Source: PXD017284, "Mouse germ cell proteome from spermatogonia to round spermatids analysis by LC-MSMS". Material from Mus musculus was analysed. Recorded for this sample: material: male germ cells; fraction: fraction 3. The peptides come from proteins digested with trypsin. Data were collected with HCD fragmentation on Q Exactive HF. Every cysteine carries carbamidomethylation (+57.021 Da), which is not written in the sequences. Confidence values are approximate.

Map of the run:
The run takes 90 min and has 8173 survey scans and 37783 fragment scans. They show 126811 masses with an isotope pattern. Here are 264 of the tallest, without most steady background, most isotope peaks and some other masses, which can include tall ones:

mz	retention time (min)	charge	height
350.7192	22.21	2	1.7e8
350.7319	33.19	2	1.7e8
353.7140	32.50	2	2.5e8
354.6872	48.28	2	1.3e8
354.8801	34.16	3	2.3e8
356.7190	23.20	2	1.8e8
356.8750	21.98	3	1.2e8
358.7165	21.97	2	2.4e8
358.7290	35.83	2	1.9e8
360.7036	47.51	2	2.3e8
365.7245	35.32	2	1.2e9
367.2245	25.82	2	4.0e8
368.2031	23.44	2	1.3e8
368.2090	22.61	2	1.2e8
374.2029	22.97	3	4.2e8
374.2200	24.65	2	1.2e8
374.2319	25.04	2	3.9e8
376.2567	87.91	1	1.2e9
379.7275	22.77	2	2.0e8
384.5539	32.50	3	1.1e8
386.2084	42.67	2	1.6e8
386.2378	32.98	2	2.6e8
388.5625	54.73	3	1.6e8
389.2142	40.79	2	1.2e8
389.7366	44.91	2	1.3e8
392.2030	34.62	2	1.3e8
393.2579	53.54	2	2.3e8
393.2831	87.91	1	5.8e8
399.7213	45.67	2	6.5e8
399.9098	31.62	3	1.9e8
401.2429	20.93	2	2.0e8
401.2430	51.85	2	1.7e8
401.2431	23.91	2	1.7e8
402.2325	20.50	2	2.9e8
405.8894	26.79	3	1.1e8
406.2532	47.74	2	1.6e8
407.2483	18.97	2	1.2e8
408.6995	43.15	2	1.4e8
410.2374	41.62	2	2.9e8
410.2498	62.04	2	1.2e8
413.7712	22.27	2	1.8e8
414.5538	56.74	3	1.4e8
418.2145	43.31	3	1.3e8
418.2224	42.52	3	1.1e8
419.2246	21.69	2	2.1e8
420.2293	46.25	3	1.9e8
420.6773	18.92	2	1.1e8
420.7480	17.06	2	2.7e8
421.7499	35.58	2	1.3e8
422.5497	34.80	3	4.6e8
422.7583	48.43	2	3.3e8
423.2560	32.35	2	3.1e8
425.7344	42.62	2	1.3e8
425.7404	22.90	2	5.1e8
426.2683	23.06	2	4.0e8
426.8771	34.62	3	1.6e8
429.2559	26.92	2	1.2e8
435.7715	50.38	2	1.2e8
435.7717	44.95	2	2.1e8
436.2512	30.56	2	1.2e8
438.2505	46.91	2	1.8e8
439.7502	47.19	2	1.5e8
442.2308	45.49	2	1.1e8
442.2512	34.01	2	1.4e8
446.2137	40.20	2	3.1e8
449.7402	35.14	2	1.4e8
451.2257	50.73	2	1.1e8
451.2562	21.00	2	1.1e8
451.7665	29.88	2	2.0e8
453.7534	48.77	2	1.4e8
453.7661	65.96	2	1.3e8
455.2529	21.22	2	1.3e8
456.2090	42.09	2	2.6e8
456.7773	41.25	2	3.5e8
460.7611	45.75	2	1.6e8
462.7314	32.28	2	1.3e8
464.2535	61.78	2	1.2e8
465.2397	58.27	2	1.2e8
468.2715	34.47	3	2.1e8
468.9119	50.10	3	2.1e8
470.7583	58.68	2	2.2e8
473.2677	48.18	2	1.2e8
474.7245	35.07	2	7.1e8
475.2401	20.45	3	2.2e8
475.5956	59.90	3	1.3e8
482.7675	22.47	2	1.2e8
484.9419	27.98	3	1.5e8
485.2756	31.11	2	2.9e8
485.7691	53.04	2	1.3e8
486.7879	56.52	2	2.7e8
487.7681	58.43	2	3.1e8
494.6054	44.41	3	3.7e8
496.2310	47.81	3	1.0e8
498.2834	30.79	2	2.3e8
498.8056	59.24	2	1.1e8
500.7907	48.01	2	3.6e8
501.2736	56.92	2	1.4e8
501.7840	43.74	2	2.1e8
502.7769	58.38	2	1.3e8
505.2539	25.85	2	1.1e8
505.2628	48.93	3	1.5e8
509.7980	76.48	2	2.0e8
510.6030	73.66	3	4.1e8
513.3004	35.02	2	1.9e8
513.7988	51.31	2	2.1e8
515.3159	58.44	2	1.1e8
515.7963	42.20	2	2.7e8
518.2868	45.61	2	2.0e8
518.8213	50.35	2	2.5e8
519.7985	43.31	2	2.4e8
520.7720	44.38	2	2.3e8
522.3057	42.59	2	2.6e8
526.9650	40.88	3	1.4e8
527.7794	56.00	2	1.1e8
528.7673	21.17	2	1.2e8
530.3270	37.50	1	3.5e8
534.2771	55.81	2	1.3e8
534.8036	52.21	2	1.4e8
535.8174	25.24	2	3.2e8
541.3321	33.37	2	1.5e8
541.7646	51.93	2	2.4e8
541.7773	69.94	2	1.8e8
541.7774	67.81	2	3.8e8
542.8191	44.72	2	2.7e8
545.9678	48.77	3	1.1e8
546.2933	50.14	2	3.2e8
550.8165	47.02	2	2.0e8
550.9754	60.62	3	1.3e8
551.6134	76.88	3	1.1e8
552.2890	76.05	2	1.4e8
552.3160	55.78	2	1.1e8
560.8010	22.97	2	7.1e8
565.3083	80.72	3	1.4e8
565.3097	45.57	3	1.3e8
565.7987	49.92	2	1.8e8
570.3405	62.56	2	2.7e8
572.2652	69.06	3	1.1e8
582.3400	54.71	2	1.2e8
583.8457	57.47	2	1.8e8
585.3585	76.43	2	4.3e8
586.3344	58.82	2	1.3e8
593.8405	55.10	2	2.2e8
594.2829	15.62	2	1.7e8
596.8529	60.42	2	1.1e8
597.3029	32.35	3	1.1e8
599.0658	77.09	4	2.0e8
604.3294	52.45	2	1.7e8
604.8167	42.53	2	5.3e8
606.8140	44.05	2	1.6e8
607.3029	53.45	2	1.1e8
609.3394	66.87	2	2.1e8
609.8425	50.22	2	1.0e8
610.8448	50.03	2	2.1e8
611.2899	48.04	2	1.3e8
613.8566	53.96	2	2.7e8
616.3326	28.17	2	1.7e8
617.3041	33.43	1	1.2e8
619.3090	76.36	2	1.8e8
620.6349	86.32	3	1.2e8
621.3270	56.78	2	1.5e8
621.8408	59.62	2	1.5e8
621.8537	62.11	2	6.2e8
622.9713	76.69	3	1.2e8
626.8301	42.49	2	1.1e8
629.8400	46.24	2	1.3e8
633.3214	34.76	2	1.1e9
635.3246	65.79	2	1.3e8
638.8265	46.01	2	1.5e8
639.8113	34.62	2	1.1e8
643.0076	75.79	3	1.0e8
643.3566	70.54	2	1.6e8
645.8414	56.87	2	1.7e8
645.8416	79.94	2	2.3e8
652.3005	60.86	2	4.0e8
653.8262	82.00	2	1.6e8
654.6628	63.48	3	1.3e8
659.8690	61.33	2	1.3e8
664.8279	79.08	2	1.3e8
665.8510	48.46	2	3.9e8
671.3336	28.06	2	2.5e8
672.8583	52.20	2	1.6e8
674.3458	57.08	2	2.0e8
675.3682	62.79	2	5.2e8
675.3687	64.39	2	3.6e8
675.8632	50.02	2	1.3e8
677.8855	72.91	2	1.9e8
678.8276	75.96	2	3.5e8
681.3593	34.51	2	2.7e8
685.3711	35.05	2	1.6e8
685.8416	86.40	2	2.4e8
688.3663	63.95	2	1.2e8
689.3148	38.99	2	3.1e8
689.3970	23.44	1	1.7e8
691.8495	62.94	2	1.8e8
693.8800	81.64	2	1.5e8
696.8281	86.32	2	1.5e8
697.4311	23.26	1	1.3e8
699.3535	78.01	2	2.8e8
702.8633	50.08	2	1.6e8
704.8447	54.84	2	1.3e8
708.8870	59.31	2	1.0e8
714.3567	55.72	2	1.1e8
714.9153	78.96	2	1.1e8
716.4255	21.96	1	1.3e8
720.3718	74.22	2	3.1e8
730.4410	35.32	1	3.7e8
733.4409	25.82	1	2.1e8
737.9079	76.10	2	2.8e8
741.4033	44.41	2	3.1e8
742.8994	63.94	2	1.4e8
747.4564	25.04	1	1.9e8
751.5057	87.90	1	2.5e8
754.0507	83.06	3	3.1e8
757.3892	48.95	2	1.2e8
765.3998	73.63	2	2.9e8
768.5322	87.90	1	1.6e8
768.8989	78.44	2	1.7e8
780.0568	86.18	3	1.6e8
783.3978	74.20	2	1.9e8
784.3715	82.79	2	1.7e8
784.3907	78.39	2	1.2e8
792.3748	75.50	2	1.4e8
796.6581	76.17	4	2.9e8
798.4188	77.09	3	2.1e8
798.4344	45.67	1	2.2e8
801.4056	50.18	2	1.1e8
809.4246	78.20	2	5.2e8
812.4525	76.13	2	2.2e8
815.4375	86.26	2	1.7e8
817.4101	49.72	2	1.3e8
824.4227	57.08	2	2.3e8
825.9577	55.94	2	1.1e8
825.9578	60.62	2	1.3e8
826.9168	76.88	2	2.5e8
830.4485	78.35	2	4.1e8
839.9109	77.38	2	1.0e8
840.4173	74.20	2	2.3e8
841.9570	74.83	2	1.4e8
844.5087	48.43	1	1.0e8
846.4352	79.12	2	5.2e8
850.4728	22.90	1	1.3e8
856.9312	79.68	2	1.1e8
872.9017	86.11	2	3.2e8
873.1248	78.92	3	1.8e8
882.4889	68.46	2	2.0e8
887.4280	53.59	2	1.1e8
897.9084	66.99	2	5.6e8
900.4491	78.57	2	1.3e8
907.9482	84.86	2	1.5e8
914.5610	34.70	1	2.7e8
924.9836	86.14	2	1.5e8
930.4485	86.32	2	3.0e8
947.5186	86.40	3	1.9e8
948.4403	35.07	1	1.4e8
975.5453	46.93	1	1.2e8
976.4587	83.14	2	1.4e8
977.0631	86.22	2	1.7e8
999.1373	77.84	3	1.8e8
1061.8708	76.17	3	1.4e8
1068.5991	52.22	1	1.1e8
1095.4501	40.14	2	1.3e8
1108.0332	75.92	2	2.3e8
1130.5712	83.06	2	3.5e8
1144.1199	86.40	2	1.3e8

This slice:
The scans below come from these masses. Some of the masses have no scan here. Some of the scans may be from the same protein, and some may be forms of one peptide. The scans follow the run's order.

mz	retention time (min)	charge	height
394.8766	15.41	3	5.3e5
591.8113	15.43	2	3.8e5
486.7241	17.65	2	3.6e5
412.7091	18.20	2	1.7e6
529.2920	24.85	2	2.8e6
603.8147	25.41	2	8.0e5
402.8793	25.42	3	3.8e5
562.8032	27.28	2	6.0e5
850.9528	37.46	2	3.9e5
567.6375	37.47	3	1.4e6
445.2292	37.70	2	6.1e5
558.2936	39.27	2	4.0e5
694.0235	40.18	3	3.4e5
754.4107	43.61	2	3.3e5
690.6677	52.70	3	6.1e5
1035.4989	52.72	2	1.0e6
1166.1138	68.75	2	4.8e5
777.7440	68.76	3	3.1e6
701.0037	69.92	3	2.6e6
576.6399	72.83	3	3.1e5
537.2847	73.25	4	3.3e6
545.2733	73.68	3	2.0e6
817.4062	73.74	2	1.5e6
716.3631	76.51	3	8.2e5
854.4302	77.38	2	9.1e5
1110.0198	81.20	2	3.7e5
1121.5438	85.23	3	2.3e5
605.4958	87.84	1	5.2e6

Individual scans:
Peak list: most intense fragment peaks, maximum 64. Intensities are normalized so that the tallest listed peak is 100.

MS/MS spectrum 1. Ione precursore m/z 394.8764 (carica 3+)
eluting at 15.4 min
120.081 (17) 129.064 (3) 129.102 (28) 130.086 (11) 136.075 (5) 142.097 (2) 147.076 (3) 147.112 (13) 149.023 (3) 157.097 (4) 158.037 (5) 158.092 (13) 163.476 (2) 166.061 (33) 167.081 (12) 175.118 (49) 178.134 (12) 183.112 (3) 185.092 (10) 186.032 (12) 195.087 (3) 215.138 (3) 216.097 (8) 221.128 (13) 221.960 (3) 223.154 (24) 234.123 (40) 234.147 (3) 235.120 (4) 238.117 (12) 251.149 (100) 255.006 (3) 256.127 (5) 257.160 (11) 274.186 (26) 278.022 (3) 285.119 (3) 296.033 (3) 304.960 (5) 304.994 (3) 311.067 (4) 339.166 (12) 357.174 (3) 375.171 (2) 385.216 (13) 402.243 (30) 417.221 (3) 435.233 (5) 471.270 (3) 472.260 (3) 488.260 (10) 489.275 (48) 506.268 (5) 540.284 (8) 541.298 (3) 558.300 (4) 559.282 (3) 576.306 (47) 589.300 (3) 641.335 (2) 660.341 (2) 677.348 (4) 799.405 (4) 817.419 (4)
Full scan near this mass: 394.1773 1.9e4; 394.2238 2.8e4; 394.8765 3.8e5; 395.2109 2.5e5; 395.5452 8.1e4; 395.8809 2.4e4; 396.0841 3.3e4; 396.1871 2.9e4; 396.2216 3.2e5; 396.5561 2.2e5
Peaks accounted for:
157.097 → int. PS-28
158.092 → y1-17
167.081 → int. PS-18
175.118 → y1
185.092 → int. PS
216.097 → int. SQ
223.154 → a2
235.120 → int. HP
238.117 → int. PSA-18
251.149 → b2
256.127 → int. PSA
257.160 → y2-17
274.186 → y2
357.174 → int. PSAT
385.216 → y3-17
402.243 → y3
417.221 → b4-18
435.233 → b4
471.270 → y4-18
488.260 → b5-18
489.275 → y4
506.268 → b5
558.300 → y5-18
559.282 → y5-17
576.306 → y5
589.300 → b6-18
677.348 → y6
817.419 → y8-18
First choice: LHPSATSSQVR 0.99
Source protein: RAD51-associated protein 1 (Rad51ap1, Q8C551)

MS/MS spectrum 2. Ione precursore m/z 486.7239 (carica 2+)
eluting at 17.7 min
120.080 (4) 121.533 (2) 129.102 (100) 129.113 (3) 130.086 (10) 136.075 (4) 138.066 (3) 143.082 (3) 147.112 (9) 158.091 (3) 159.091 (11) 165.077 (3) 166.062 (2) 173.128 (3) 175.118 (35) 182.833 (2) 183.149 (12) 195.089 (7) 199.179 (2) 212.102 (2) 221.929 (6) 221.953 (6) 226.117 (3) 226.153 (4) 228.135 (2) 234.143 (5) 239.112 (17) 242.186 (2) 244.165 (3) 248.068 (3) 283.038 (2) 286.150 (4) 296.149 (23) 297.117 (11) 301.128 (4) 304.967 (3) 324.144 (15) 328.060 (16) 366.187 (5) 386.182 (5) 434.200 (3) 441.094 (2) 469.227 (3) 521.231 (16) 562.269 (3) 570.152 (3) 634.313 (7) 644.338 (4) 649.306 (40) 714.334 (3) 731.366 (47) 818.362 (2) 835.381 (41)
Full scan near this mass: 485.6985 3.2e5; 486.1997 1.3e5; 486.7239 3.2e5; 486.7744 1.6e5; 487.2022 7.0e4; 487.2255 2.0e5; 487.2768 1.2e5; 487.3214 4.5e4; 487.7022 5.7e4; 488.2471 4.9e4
Peaks accounted for:
129.113 → Imm-R
158.091 → y1-17
159.091 → Imm-W
175.118 → y1
286.150 → y2-17
296.149 → a2
324.144 → b2
562.269 → y4
649.306 → y5
818.362 → y6-17
835.381 → y6
First choice: HWSCVQR 0.98
Source protein: Histone deacetylase 5 (Hdac5, Q9Z2V6)

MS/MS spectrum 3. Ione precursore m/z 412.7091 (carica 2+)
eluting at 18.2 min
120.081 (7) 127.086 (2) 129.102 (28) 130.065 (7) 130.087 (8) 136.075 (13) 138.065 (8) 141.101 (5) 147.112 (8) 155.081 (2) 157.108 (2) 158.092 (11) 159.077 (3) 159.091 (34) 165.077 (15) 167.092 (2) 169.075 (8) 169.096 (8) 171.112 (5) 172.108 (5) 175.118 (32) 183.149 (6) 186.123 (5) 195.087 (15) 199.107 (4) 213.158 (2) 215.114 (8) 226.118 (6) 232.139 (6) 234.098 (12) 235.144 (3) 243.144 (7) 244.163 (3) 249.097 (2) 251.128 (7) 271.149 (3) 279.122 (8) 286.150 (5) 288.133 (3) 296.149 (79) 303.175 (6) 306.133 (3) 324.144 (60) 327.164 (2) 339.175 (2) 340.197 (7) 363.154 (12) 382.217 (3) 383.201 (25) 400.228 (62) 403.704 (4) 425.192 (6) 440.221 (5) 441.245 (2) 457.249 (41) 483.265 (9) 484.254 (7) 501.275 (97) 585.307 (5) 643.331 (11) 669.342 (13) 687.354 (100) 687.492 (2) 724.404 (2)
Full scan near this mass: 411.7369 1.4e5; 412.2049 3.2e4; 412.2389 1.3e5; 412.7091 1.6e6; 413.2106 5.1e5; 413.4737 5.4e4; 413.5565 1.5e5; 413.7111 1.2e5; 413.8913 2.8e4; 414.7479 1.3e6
Peaks accounted for:
141.101 → int. PA-28
157.108 → y1-18
158.092 → y1-17
159.091 → Imm-W
169.096 → int. PA
171.112 → int. TP-28
175.118 → y1
199.107 → int. TP
215.114 → y2-17
226.118 → int. PAG
232.139 → y2
286.150 → y3-17
288.133 → int. WT
296.149 → a2
303.175 → y3
306.133 → b2-18
324.144 → b2
327.164 → int. TPAG
382.217 → y4-18
383.201 → y4-17
400.228 → y4
403.704 → precursor-18(2+)
425.192 → b3
483.265 → y5-18
484.254 → y5-17
501.275 → y5
669.342 → y6-18
687.354 → y6
First choice: HWTPAGR 0.99
Source protein: RCC1-like G exchanging factor-like protein (Rcc1l, Q9CYF5)

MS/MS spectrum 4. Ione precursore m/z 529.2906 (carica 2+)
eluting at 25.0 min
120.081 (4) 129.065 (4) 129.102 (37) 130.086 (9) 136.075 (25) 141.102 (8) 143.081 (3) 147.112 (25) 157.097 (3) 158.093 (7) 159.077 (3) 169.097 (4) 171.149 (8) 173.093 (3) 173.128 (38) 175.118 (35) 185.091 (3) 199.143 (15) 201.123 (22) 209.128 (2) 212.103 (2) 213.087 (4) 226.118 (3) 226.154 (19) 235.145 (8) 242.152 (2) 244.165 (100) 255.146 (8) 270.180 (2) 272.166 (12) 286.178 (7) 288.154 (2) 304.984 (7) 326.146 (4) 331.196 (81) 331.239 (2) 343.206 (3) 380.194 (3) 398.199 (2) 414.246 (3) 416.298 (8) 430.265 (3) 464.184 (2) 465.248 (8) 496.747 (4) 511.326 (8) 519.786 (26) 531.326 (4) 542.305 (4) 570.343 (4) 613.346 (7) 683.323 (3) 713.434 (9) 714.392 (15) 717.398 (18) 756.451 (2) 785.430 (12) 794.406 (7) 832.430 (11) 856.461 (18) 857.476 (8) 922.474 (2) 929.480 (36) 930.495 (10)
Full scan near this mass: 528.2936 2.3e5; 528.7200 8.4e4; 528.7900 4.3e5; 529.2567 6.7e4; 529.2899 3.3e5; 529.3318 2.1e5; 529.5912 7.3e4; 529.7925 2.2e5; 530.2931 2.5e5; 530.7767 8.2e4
Peaks accounted for:
158.093 → y1-17
175.118 → y1
209.128 → b2-17
226.154 → b2
416.298 → y3
465.248 → y7(2+)
531.326 → y4
717.398 → y5
832.430 → y6
929.480 → y7
First choice: KPDWDLKR 0.99
Source protein: Coiled-coil domain-containing protein 12 (Ccdc12, Q8R344)

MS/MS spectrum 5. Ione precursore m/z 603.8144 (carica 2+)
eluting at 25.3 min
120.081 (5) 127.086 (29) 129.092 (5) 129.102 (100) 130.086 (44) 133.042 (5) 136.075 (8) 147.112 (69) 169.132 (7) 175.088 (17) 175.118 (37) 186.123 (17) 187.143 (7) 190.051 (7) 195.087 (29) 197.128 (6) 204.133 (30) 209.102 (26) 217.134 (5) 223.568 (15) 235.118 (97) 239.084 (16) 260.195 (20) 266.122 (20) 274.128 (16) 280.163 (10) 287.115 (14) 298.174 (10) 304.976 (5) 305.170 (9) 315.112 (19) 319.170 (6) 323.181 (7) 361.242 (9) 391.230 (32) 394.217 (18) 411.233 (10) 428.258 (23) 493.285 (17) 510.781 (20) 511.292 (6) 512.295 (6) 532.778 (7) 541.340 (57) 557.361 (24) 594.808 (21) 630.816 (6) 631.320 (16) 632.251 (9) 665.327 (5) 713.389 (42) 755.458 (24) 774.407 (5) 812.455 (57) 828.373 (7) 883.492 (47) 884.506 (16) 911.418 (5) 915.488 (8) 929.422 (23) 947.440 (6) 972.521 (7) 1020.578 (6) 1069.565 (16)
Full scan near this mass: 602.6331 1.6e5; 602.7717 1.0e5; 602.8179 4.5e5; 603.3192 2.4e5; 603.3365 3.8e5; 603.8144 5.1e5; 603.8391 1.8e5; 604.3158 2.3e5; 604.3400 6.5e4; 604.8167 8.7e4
Peaks accounted for:
129.102 → y1-18
130.086 → y1-17
133.042 → Imm-C(cam)
147.112 → y1
235.118 → b2
260.195 → y2
274.128 → b3-18
280.163 → int. TPV-18
298.174 → int. TPV
315.112 → int. PGC
361.242 → y3
557.361 → y5
594.808 → precursor-18(2+)
632.251 → b6-18
755.458 → y7
828.373 → b8-18
915.488 → y8
929.422 → b9-18
947.440 → b9
972.521 → y9
1069.565 → y10
First choice: HPGCPTPVTIK 0.99
Source protein: Kinesin-like protein KIF20B (Kif20b, Q80WE4)
Likely also present: KGHAVGDIPGVR, 2+, precursor 603.34. Ions: y1 175.118, b2 186.123, b3 323.181, b4 394.217, y4 428.258, b5 493.285, y5 541.340, b7 665.327, y7 713.389, y8 812.455, y9 883.492

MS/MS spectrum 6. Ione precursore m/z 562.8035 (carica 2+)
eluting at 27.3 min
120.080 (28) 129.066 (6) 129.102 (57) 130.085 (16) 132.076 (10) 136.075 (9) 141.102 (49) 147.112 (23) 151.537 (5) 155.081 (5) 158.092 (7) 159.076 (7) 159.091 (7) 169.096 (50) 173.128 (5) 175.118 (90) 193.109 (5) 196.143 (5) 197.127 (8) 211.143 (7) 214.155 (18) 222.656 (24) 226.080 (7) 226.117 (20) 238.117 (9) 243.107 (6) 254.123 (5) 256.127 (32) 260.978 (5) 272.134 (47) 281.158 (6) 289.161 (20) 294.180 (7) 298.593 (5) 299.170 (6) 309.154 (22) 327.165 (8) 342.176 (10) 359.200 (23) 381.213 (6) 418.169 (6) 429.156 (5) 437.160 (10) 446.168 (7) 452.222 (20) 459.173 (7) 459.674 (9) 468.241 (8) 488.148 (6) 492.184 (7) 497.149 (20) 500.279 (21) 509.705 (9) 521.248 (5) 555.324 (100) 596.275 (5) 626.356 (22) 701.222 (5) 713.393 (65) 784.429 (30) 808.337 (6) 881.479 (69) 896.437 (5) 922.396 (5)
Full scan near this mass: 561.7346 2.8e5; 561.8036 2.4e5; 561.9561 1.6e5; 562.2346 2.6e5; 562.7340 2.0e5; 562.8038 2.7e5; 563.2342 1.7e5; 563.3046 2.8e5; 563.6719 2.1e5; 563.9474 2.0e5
Peaks accounted for:
158.092 → y1-17
175.118 → y1
226.117 → b3-18
238.117 → int. PAS-18
256.127 → int. PAS
294.180 → int. PVP
327.165 → int. PASA
342.176 → y3-17
359.200 → y3
381.213 → int. PVPS
555.324 → y5
626.356 → y6
713.393 → y7
784.429 → y8
881.479 → y9
First choice: GSVPASAPVPSR 0.99
Source protein: ETS translocation variant 3 (Etv3, Q8R4Z4)

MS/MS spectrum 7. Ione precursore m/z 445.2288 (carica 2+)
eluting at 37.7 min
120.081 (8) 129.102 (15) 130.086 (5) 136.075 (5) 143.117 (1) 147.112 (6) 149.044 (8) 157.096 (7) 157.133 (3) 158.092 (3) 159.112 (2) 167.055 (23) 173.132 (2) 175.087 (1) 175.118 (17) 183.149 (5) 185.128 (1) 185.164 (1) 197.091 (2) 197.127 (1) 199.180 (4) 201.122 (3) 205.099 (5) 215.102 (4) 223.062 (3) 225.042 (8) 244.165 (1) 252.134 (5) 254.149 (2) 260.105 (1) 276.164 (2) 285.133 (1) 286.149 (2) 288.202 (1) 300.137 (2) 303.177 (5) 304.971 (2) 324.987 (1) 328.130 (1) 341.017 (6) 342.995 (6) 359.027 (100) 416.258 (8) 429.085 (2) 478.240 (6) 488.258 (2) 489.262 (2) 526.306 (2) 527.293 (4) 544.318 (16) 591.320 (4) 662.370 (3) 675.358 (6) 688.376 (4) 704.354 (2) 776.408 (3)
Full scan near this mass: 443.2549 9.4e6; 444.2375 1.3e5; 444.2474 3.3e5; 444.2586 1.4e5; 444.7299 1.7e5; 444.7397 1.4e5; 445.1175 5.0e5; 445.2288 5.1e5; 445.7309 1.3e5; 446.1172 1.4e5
Peaks accounted for:
158.092 → y1-17
175.118 → y1
197.091 → b2-18
215.102 → b2
286.149 → y2-17
303.177 → y2
328.130 → b3-18
416.258 → y3
526.306 → y4-18
527.293 → y4-17
544.318 → y4
675.358 → y5
776.408 → y6
First choice: [Acetyl]-ATMQLQR 0.99
Source protein: HORMA domain-containing protein 1 (Hormad1, Q9D5T7)

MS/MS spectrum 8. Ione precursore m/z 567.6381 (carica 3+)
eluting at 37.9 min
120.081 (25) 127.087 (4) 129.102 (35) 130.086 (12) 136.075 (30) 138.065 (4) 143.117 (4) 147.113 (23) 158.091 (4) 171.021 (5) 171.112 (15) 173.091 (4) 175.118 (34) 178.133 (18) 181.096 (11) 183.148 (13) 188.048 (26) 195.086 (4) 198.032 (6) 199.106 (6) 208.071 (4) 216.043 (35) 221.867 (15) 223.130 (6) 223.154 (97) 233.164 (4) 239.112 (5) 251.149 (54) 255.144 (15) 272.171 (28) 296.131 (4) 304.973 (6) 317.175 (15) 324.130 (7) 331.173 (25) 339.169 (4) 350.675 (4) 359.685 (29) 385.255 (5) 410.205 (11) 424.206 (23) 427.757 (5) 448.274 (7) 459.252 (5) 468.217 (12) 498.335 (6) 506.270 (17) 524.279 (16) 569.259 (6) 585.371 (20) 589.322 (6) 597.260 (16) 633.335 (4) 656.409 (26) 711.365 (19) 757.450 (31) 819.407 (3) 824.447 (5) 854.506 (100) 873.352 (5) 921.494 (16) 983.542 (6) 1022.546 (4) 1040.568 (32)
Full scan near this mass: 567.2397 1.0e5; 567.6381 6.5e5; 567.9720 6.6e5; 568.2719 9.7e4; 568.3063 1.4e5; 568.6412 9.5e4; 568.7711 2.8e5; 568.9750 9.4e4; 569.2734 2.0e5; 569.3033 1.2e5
Peaks accounted for:
158.091 → y1-17
171.112 → int. PT-28
173.091 → int. TA
175.118 → y1
181.096 → int. PT-18
195.086 → int. HG
199.106 → int. PT
223.154 → a2
239.112 → int. TH
251.149 → b2
255.144 → y2-17
272.171 → y2
324.130 → int. HGE
331.173 → b6(2+)
350.675 → b7-18(2+)
359.685 → b7(2+)
385.255 → y3
424.206 → b8(2+)
427.757 → y8(2+)
498.335 → y4
506.270 → b5-18
524.279 → b5
585.371 → y5
589.322 → y11(2+)
656.409 → y6
757.450 → y7
854.506 → y8
983.542 → y9
1040.568 → y10
First choice: HITATHGEPTASLLPR 0.99
Source protein: Peroxisomal biogenesis factor 39 (Pex39, Q9D727)

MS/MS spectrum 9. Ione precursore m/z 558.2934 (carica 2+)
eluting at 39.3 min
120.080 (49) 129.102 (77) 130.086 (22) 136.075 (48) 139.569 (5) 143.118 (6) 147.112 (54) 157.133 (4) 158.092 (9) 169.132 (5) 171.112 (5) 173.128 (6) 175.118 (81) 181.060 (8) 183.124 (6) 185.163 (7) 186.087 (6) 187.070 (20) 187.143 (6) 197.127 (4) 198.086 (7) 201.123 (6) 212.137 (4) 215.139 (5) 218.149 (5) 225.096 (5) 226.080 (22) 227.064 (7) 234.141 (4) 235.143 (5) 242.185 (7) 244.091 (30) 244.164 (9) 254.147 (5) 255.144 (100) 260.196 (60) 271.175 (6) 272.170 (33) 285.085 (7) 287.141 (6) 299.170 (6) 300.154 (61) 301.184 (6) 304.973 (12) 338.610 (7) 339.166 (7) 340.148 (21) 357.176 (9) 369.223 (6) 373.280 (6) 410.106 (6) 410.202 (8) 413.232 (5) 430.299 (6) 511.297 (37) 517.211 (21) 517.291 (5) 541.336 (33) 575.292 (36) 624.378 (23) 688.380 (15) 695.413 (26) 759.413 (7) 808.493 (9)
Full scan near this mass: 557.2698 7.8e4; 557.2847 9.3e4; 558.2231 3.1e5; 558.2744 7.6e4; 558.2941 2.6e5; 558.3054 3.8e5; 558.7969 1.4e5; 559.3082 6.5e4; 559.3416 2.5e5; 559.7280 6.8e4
Peaks accounted for:
158.092 → y1-17
175.118 → y1
226.080 → b2-18
227.064 → b2-17
244.091 → b2
300.154 → int. DLA
339.166 → b3-18
340.148 → b3-17
357.176 → b3
410.202 → b4-18
511.297 → y5-64
575.292 → y5
624.378 → y6-64
688.380 → y6
695.413 → y7-64
759.413 → y7
First choice: QDLALGM[Oxidation]PVR 0.98
Source protein: Protein zyg-11 homolog B (Zyg11b, Q3UFS0)

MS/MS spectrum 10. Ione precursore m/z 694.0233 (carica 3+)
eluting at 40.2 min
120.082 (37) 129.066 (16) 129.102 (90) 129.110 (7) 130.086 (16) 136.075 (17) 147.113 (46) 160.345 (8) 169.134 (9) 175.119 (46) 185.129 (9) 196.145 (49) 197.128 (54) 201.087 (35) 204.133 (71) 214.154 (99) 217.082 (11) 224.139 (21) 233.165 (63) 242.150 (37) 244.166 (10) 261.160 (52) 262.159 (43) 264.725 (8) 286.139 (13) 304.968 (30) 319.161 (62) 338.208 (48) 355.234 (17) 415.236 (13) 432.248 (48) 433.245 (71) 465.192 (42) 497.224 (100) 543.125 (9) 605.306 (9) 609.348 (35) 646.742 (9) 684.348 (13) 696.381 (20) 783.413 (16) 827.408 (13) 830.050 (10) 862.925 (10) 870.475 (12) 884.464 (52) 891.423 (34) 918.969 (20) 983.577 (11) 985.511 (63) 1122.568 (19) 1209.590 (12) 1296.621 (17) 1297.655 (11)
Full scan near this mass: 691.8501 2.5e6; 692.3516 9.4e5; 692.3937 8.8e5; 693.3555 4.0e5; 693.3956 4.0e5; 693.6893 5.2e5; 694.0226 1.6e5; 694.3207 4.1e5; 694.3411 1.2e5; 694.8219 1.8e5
Peaks accounted for:
175.119 → y1
214.154 → a2
224.139 → b2-18
242.150 → b2
338.208 → b3-17
355.234 → b3
605.306 → y11(2+)
609.348 → y5
696.381 → y6
783.413 → y7
884.464 → y8
918.969 → y17(2+)
985.511 → y9
1122.568 → y10
1209.590 → y11
1296.621 → y12
First choice: QLLAEQVSSHTTSSPLHSR with an M+2 precursor 0.99
Source protein: Syntaxin-16 (Stx16, Q8BVI5)

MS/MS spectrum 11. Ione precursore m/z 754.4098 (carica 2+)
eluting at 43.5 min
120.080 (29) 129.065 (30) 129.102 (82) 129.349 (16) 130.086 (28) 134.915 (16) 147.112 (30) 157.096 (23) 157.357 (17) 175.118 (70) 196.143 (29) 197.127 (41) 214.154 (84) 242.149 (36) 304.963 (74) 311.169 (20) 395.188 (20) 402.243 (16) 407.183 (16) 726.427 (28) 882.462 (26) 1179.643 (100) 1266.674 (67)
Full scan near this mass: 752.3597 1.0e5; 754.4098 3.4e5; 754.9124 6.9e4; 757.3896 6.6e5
Peaks accounted for:
175.118 → y1
214.154 → a2
242.149 → b2
311.169 → b3-18
402.243 → y3
1179.643 → y10
1266.674 → y11
First choice: QISPSLETHLVQR 0.90
Source protein: 5-taurinomethyluridine-[tRNA] synthase subunit MTO1, mitochondrial (Mto1, Q923Z3)

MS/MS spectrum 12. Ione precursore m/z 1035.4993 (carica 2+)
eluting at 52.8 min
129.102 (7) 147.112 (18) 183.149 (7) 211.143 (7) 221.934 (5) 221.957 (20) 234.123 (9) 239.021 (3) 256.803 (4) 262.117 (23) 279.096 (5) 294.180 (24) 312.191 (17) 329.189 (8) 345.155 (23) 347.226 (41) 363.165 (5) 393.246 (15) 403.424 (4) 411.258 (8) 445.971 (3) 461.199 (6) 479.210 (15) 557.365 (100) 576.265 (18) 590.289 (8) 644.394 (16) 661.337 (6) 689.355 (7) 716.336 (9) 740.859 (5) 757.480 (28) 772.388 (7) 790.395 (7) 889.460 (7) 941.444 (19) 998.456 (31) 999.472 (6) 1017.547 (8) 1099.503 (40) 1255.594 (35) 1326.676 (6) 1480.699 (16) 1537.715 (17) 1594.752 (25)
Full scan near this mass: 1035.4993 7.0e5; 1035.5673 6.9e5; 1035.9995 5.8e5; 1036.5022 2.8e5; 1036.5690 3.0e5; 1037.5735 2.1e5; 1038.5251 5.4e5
Peaks accounted for:
234.123 → a2
262.117 → b2
329.189 → y3
345.155 → b3-18
363.165 → b3
590.289 → b6
716.336 → y8
740.859 → y18(2+)
941.444 → y11
998.456 → y12
1099.503 → y13
1255.594 → y15
1480.699 → y18
1537.715 → y19
1594.752 → y20
First choice: NFTLGGPGAGVTGPGASGGGEGPR 0.90
Source protein: E3 SUMO-protein ligase EGR2 (Egr2, P08152)

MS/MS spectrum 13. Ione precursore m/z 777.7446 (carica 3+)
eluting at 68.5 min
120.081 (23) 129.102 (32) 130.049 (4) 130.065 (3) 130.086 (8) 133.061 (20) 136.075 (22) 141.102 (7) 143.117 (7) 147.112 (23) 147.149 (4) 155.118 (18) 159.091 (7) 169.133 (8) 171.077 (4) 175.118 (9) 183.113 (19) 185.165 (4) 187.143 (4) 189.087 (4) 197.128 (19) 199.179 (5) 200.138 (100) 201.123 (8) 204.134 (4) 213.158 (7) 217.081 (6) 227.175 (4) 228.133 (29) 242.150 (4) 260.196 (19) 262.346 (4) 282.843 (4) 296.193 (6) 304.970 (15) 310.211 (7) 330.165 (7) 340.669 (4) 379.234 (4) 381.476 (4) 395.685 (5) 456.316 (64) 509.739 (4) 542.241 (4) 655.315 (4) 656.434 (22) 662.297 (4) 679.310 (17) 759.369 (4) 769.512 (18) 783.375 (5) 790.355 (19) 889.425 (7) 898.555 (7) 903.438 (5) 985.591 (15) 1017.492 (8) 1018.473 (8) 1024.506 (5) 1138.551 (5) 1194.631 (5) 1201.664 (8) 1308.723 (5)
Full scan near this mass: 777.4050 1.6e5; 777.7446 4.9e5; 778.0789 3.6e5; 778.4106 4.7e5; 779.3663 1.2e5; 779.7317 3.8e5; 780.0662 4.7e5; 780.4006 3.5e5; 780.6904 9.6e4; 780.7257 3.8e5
Peaks accounted for:
129.102 → y1-18
130.086 → y1-17
147.112 → y1
169.133 → int. PV-28
171.077 → int. TS-18
183.113 → int. IS-18
185.165 → int. VL-28
189.087 → int. TS
197.128 → int. PV
200.138 → a2
201.123 → int. IS
213.158 → int. VL
217.081 → int. DT
228.133 → b2
242.150 → int. QL
260.196 → y2
310.211 → int. LPV
330.165 → int. LDT
456.316 → y4
656.434 → y6
769.512 → y7
889.425 → b9
898.555 → y8
985.591 → y9
1017.492 → b10
1201.664 → y11
First choice: NLPAHGGQNQLDTSEISLPVLK 0.99
Source protein: PAS domain-containing serine/threonine-protein kinase (Pask, Q8CEE6)

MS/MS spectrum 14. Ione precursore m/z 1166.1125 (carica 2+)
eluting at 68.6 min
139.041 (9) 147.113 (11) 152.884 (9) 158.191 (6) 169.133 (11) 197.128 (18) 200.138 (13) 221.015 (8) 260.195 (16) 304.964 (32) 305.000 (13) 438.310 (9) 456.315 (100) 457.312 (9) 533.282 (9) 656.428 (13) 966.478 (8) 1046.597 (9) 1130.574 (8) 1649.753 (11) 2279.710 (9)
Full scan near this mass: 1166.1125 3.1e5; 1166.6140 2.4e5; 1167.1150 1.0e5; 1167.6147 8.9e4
The same neutral mass as scan 13, at another charge and at about the same time. Shared peaks include that scan's y1, y2, y4 and y6.
Peaks accounted for:
147.113 → y1
169.133 → int. PV-28
197.128 → int. PV
200.138 → a2
260.195 → y2
456.315 → y4
533.282 → b5
656.428 → y6
1130.574 → b11
First choice: NLPAHGGQNQLDTSEISLPVLK 0.90
Source protein: PAS domain-containing serine/threonine-protein kinase (Pask, Q8CEE6)

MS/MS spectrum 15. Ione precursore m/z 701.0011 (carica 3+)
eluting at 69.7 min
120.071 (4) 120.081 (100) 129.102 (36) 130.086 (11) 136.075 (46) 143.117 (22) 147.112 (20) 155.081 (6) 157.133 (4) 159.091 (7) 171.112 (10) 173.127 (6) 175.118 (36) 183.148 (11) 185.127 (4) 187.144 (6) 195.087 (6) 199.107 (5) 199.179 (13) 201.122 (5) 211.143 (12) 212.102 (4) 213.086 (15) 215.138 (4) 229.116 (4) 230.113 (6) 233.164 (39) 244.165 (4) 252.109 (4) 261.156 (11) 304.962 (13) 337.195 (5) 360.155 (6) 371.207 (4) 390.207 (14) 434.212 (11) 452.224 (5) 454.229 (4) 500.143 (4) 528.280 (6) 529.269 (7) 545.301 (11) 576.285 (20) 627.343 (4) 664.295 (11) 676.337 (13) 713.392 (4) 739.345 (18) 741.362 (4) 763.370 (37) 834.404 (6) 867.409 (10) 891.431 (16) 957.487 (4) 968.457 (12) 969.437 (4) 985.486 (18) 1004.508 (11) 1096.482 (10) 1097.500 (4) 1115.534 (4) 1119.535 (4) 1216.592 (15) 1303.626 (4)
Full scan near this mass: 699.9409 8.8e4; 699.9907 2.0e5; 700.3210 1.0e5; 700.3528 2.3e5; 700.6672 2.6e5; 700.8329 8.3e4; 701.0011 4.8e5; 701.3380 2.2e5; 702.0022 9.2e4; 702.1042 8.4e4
Peaks accounted for:
120.081 → Imm-F
136.075 → Imm-Y
159.091 → Imm-W
173.127 → int. VT-28
175.118 → y1
201.122 → int. VT
212.102 → int. TQ-18
229.116 → int. EV
230.113 → int. TQ
390.207 → y3
434.212 → y6(2+)
528.280 → b4
576.285 → y4
627.343 → b5
739.345 → y5
763.370 → b12(2+)
867.409 → y6
968.457 → y7
969.437 → b8-17
1097.500 → y8-18
1115.534 → y8
1216.592 → b10-18
First choice: IREEVTQ[Deamidated]EFTQYWSQR 0.55; or IREEVTQEFTQYWSQR with an M+1 precursor 0.15; or IREEVTQEFTQ[Deamidated]YWSQR 0.05
Source protein: Kinesin-like protein KIF20B (Kif20b, Q80WE4), if the peptide is right

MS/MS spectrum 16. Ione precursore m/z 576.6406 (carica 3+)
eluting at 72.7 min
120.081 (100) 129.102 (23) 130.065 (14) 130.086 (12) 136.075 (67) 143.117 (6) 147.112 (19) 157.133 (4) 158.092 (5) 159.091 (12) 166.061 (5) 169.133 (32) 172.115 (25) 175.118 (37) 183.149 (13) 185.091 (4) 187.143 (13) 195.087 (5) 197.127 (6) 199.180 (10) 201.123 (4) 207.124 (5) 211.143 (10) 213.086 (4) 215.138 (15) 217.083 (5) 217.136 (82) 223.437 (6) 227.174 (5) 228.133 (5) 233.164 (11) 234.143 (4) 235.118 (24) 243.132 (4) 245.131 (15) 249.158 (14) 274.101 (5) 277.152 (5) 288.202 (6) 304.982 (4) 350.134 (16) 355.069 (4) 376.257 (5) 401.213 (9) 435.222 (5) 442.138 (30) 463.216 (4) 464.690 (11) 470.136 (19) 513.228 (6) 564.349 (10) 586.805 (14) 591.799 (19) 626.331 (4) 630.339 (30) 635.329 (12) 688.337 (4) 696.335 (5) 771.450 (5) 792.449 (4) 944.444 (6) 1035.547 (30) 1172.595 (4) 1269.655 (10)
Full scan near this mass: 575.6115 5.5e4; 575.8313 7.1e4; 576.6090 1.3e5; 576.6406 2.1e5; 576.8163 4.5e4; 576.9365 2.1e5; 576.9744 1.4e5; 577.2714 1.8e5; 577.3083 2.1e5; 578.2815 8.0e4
Peaks accounted for:
136.075 → Imm-Y
158.092 → y1-17
175.118 → y1
217.136 → a2
245.131 → b2
288.202 → y2
564.349 → y4
586.805 → y10(2+)
626.331 → y11-18(2+)
635.329 → y11(2+)
792.449 → y6
1035.547 → y9
1172.595 → y10
1269.655 → y11
First choice: MLTLPHGADEVYILR 0.99
Source protein: Zinc finger protein 644 (Zfp644, E9QA22)

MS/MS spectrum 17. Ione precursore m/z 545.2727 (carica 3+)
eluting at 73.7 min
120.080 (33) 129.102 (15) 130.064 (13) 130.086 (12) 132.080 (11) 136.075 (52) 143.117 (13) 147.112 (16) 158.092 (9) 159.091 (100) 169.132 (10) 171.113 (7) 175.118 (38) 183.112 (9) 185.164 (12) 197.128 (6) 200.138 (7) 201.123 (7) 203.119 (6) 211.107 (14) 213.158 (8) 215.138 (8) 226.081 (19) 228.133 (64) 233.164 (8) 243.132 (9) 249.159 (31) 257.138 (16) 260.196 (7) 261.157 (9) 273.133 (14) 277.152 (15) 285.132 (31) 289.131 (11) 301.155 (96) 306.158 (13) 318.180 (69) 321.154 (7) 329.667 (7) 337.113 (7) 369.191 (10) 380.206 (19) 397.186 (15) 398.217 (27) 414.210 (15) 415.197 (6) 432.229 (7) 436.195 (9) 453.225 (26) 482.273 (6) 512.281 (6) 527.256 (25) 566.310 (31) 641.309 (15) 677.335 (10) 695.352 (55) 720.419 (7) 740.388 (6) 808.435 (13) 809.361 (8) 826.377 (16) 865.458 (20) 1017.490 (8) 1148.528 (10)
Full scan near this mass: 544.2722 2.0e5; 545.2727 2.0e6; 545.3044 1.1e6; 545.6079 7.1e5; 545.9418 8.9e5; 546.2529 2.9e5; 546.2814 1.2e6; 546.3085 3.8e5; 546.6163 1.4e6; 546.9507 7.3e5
Peaks accounted for:
120.080 → Imm-F
158.092 → y1-17
175.118 → y1
257.138 → a2
285.132 → b2
289.131 → y2-17
306.158 → y2
321.154 → b5(2+)
380.206 → b3-18
398.217 → b3
436.195 → y3-17
453.225 → y3
527.256 → b4
566.310 → y4
641.309 → b5
677.335 → y5-18
695.352 → y5
808.435 → y6
809.361 → b7-17
826.377 → b7
865.458 → y7
First choice: HFIENQGLELFMR 0.99
Source protein: Protein zyg-11 homolog B (Zyg11b, Q3UFS0)

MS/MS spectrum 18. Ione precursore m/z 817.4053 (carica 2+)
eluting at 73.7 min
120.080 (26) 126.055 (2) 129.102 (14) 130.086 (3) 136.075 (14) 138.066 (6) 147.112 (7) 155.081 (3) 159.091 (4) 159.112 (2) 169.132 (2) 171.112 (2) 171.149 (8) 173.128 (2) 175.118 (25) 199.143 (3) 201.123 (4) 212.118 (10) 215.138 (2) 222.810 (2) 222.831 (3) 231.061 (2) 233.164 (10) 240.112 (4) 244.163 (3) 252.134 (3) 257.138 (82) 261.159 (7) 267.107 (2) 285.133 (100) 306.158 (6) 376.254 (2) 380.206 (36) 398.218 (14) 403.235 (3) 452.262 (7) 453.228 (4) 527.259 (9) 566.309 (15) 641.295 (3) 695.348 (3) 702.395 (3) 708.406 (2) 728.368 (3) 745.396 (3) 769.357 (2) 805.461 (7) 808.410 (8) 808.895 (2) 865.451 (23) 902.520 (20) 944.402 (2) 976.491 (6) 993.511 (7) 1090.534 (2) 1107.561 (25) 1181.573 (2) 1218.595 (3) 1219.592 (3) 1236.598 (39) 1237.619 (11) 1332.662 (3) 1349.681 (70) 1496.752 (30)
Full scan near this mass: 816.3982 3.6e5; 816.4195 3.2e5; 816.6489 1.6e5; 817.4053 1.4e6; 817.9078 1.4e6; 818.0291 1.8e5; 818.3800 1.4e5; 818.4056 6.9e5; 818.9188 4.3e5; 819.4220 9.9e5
The same neutral mass as scan 17, in a different charge state and at about the same time. Recurring here: that scan's b4, b5, y1, y2, y3, y4, y5 and y7.
Peaks accounted for:
120.080 → Imm-F
171.112 → int. GL
175.118 → y1
233.164 → int. FI-28
257.138 → a2
261.159 → int. FI
285.133 → b2
306.158 → y2
380.206 → b3-18
398.218 → b3
453.228 → y3
527.259 → b4
566.309 → y4
641.295 → b5
695.348 → y5
769.357 → b6
808.410 → precursor-18(2+)
808.895 → precursor-17(2+)
865.451 → y7
976.491 → y8-17
993.511 → y8
1090.534 → y9-17
1107.561 → y9
1181.573 → b10
1218.595 → y10-18
1219.592 → y10-18+i
1236.598 → y10
1332.662 → y11-17
1349.681 → y11
1496.752 → y12
First choice: HFIENQGLELFMR 0.99
Source protein: Protein zyg-11 homolog B (Zyg11b, Q3UFS0)

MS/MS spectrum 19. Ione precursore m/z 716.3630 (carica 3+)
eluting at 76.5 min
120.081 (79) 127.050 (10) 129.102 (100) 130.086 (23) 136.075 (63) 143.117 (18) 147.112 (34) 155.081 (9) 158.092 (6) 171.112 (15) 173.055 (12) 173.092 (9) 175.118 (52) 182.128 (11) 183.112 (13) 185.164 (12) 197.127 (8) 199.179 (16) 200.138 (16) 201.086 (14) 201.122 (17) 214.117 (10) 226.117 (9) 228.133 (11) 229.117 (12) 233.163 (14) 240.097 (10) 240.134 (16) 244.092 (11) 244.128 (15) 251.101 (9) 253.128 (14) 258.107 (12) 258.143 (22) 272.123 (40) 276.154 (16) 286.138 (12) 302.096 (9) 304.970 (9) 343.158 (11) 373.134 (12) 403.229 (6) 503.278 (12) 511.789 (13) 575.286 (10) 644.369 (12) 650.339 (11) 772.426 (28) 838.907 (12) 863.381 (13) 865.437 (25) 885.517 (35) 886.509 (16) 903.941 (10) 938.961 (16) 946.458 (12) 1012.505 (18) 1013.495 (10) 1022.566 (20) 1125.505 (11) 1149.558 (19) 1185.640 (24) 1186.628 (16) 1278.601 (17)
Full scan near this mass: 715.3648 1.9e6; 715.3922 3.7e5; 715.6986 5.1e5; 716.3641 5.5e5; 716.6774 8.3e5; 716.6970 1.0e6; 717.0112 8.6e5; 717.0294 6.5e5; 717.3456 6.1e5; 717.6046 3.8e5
Peaks accounted for:
120.081 → b2-18(2+)
136.075 → Imm-Y
158.092 → y1-17
175.118 → y1
240.134 → b2-17
403.229 → y3
503.278 → y8-17(2+)
511.789 → y8(2+)
644.369 → y5
772.426 → y6
863.381 → b7
885.517 → y7
1022.566 → y8
1125.505 → b9
1185.640 → y9
First choice: KQDYEQAVYHLQQLLDR 0.99
Source protein: Tetratricopeptide repeat protein 21B (Ttc21b, Q0HA38)
Likely also present: GDVAEGDLIEHFSQFGAVEK, 3+, precursor 716.68. Ions: y1 147.112, b2 173.055, b3 272.123, y2 276.154, b4 343.158, y8 865.437, y9 1012.505, y10 1149.558, y11 1278.601

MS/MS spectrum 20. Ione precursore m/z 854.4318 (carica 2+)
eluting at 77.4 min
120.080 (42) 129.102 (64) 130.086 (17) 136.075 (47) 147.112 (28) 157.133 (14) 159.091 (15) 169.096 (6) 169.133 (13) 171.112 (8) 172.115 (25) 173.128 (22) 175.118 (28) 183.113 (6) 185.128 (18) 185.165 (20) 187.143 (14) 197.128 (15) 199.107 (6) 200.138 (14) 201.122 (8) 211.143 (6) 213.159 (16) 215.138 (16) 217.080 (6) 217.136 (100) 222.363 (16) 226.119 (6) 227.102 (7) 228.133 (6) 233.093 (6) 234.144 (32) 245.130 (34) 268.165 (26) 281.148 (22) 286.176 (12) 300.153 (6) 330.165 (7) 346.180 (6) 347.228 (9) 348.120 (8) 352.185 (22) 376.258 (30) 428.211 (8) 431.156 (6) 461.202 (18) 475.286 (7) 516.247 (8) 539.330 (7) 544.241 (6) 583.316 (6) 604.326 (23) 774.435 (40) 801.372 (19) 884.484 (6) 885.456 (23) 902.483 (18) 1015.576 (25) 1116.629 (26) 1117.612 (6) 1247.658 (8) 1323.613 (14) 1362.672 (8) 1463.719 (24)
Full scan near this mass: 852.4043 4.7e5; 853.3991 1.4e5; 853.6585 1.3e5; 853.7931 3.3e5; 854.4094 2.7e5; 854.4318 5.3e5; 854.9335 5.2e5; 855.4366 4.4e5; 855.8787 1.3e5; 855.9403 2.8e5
Peaks accounted for:
129.102 → y1-18
130.086 → y1-17
147.112 → y1
217.136 → a2
234.144 → y2
245.130 → b2
300.153 → int. GIE
330.165 → int. LTD
346.180 → b3
347.228 → y3
348.120 → int. TDM
428.211 → int. QGIE
461.202 → b4
475.286 → y4
604.326 → y5
774.435 → y7
884.484 → y8-18
885.456 → y8-17
902.483 → y8
1015.576 → y9
1116.629 → y10
1247.658 → y11
1362.672 → y12
1463.719 → y13
First choice: MLTDMTLQGIEQISK 0.99
Source protein: DNA-directed RNA polymerase II subunit RPB1 (Polr2a, P08775)

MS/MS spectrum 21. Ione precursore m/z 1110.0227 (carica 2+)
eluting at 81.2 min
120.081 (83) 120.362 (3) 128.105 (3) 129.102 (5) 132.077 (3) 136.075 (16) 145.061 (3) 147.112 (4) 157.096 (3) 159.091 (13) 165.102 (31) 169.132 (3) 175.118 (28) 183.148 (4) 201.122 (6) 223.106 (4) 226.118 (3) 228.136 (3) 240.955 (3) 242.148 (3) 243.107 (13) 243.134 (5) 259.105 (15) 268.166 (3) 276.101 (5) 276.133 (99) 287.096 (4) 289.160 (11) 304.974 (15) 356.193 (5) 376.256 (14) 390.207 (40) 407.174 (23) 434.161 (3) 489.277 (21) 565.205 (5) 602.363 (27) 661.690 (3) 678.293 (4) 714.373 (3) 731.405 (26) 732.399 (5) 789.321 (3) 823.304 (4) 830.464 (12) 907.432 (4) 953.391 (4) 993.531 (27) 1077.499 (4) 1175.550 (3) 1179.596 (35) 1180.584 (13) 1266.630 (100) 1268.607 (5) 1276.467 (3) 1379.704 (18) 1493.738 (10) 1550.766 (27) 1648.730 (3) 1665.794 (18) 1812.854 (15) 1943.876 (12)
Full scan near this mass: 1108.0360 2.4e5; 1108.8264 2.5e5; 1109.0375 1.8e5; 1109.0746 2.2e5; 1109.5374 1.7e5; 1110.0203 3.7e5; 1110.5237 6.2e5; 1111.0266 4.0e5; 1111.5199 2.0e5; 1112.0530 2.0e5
Peaks accounted for:
120.081 → Imm-F
136.075 → Imm-Y
145.061 → int. SG
175.118 → y1
201.122 → int. IS
243.134 → int. EL
259.105 → b2-17
276.133 → b2
287.096 → int. DGN
289.160 → y2
390.207 → y3
407.174 → b3
489.277 → y4
602.363 → y5
714.373 → y6-17
731.405 → y6
823.304 → b7-17
830.464 → y7
993.531 → y8
1179.596 → y10
1266.630 → y11
1379.704 → y12
1493.738 → y13
1550.766 → y14
1665.794 → y15
1812.854 → y16
1943.876 → y17
First choice: FQMFDGNISGEYVELVTNR 0.99
Source protein: Activator of 90 kDa heat shock protein ATPase homolog 2 (Ahsa2, Q8N9S3)

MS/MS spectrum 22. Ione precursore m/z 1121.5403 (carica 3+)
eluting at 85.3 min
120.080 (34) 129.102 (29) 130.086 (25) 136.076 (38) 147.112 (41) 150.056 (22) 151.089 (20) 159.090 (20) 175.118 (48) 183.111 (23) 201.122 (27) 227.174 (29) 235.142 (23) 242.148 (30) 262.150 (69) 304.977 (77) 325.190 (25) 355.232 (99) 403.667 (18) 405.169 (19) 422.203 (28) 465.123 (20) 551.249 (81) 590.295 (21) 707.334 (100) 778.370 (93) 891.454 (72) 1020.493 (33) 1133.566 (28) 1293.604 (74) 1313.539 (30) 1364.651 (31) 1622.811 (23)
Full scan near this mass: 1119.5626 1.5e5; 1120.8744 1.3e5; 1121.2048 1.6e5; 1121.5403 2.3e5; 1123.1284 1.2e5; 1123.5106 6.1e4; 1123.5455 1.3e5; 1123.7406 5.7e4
Peaks accounted for:
120.080 → Imm-F
129.102 → y1-18
130.086 → y1-17
147.112 → y1
159.090 → Imm-W
227.174 → b2
242.148 → int. LQ
355.232 → b3
422.203 → y4
551.249 → y5
707.334 → y7
778.370 → y8
891.454 → y9
1020.493 → y10
1133.566 → y11
1293.604 → y12
1364.651 → y13
First choice: LLQVWEQQHSAFADLTEACLELAGVEGSMK with an M+2 precursor 0.90
Source protein: Stimulated by retinoic acid gene 8 protein (Stra8, P70278)

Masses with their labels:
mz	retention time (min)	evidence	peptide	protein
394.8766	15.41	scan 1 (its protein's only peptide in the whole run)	LHPSATSSQVR	Rad51ap1 (rests on one peptide)
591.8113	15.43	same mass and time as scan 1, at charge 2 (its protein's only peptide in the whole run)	LHPSATSSQVR	Rad51ap1 (rests on one peptide)
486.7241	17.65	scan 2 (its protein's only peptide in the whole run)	HWSCVQR	Hdac5 (rests on one peptide)
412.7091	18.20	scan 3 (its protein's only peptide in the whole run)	HWTPAGR	Rcc1l (rests on one peptide)
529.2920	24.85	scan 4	KPDWDLKR	Ccdc12
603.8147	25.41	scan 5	HPGCPTPVTIK	Kif20b
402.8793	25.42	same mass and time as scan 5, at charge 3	HPGCPTPVTIK	Kif20b
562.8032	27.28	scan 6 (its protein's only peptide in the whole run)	GSVPASAPVPSR	Etv3 (rests on one peptide)
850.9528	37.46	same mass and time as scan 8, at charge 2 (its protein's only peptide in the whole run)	HITATHGEPTASLLPR	Pex39 (rests on one peptide)
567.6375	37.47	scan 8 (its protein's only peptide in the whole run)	HITATHGEPTASLLPR	Pex39 (rests on one peptide)
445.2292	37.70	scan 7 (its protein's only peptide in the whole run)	[Acetyl]-ATMQLQR	Hormad1 (rests on one peptide)
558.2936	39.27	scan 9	QDLALGM[Oxidation]PVR	Zyg11b
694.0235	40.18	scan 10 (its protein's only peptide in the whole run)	QLLAEQVSSHTTSSPLHSR with an M+2 precursor	Stx16 (rests on one peptide)
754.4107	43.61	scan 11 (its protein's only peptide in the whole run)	QISPSLETHLVQR	Mto1 (rests on one peptide)
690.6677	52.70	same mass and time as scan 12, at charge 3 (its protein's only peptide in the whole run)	NFTLGGPGAGVTGPGASGGGEGPR	Egr2 (rests on one peptide)
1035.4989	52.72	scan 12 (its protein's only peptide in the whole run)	NFTLGGPGAGVTGPGASGGGEGPR	Egr2 (rests on one peptide)
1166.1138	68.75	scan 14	NLPAHGGQNQLDTSEISLPVLK	Pask
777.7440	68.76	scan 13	NLPAHGGQNQLDTSEISLPVLK	Pask
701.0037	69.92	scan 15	IREEVTQ[Deamidated]EFTQYWSQR (uncertain)	Kif20b, if the peptide is right
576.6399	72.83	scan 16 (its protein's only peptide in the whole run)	MLTLPHGADEVYILR	Zfp644 (rests on one peptide)
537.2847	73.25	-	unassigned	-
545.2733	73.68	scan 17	HFIENQGLELFMR	Zyg11b
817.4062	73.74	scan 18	HFIENQGLELFMR	Zyg11b
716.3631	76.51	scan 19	KQDYEQAVYHLQQLLDR	Ttc21b
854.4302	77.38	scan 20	MLTDMTLQGIEQISK	Polr2a
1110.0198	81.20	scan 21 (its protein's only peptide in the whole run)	FQMFDGNISGEYVELVTNR	Ahsa2 (rests on one peptide)
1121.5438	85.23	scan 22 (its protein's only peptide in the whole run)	LLQVWEQQHSAFADLTEACLELAGVEGSMK with an M+2 precursor	Stra8 (rests on one peptide)
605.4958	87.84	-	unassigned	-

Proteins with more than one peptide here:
- Scans 9, 17 and 18: 2 peptides of Protein zyg-11 homolog B (Zyg11b, Q3UFS0). These scans cover residues 393-402 and 534-546 of its 744 residues.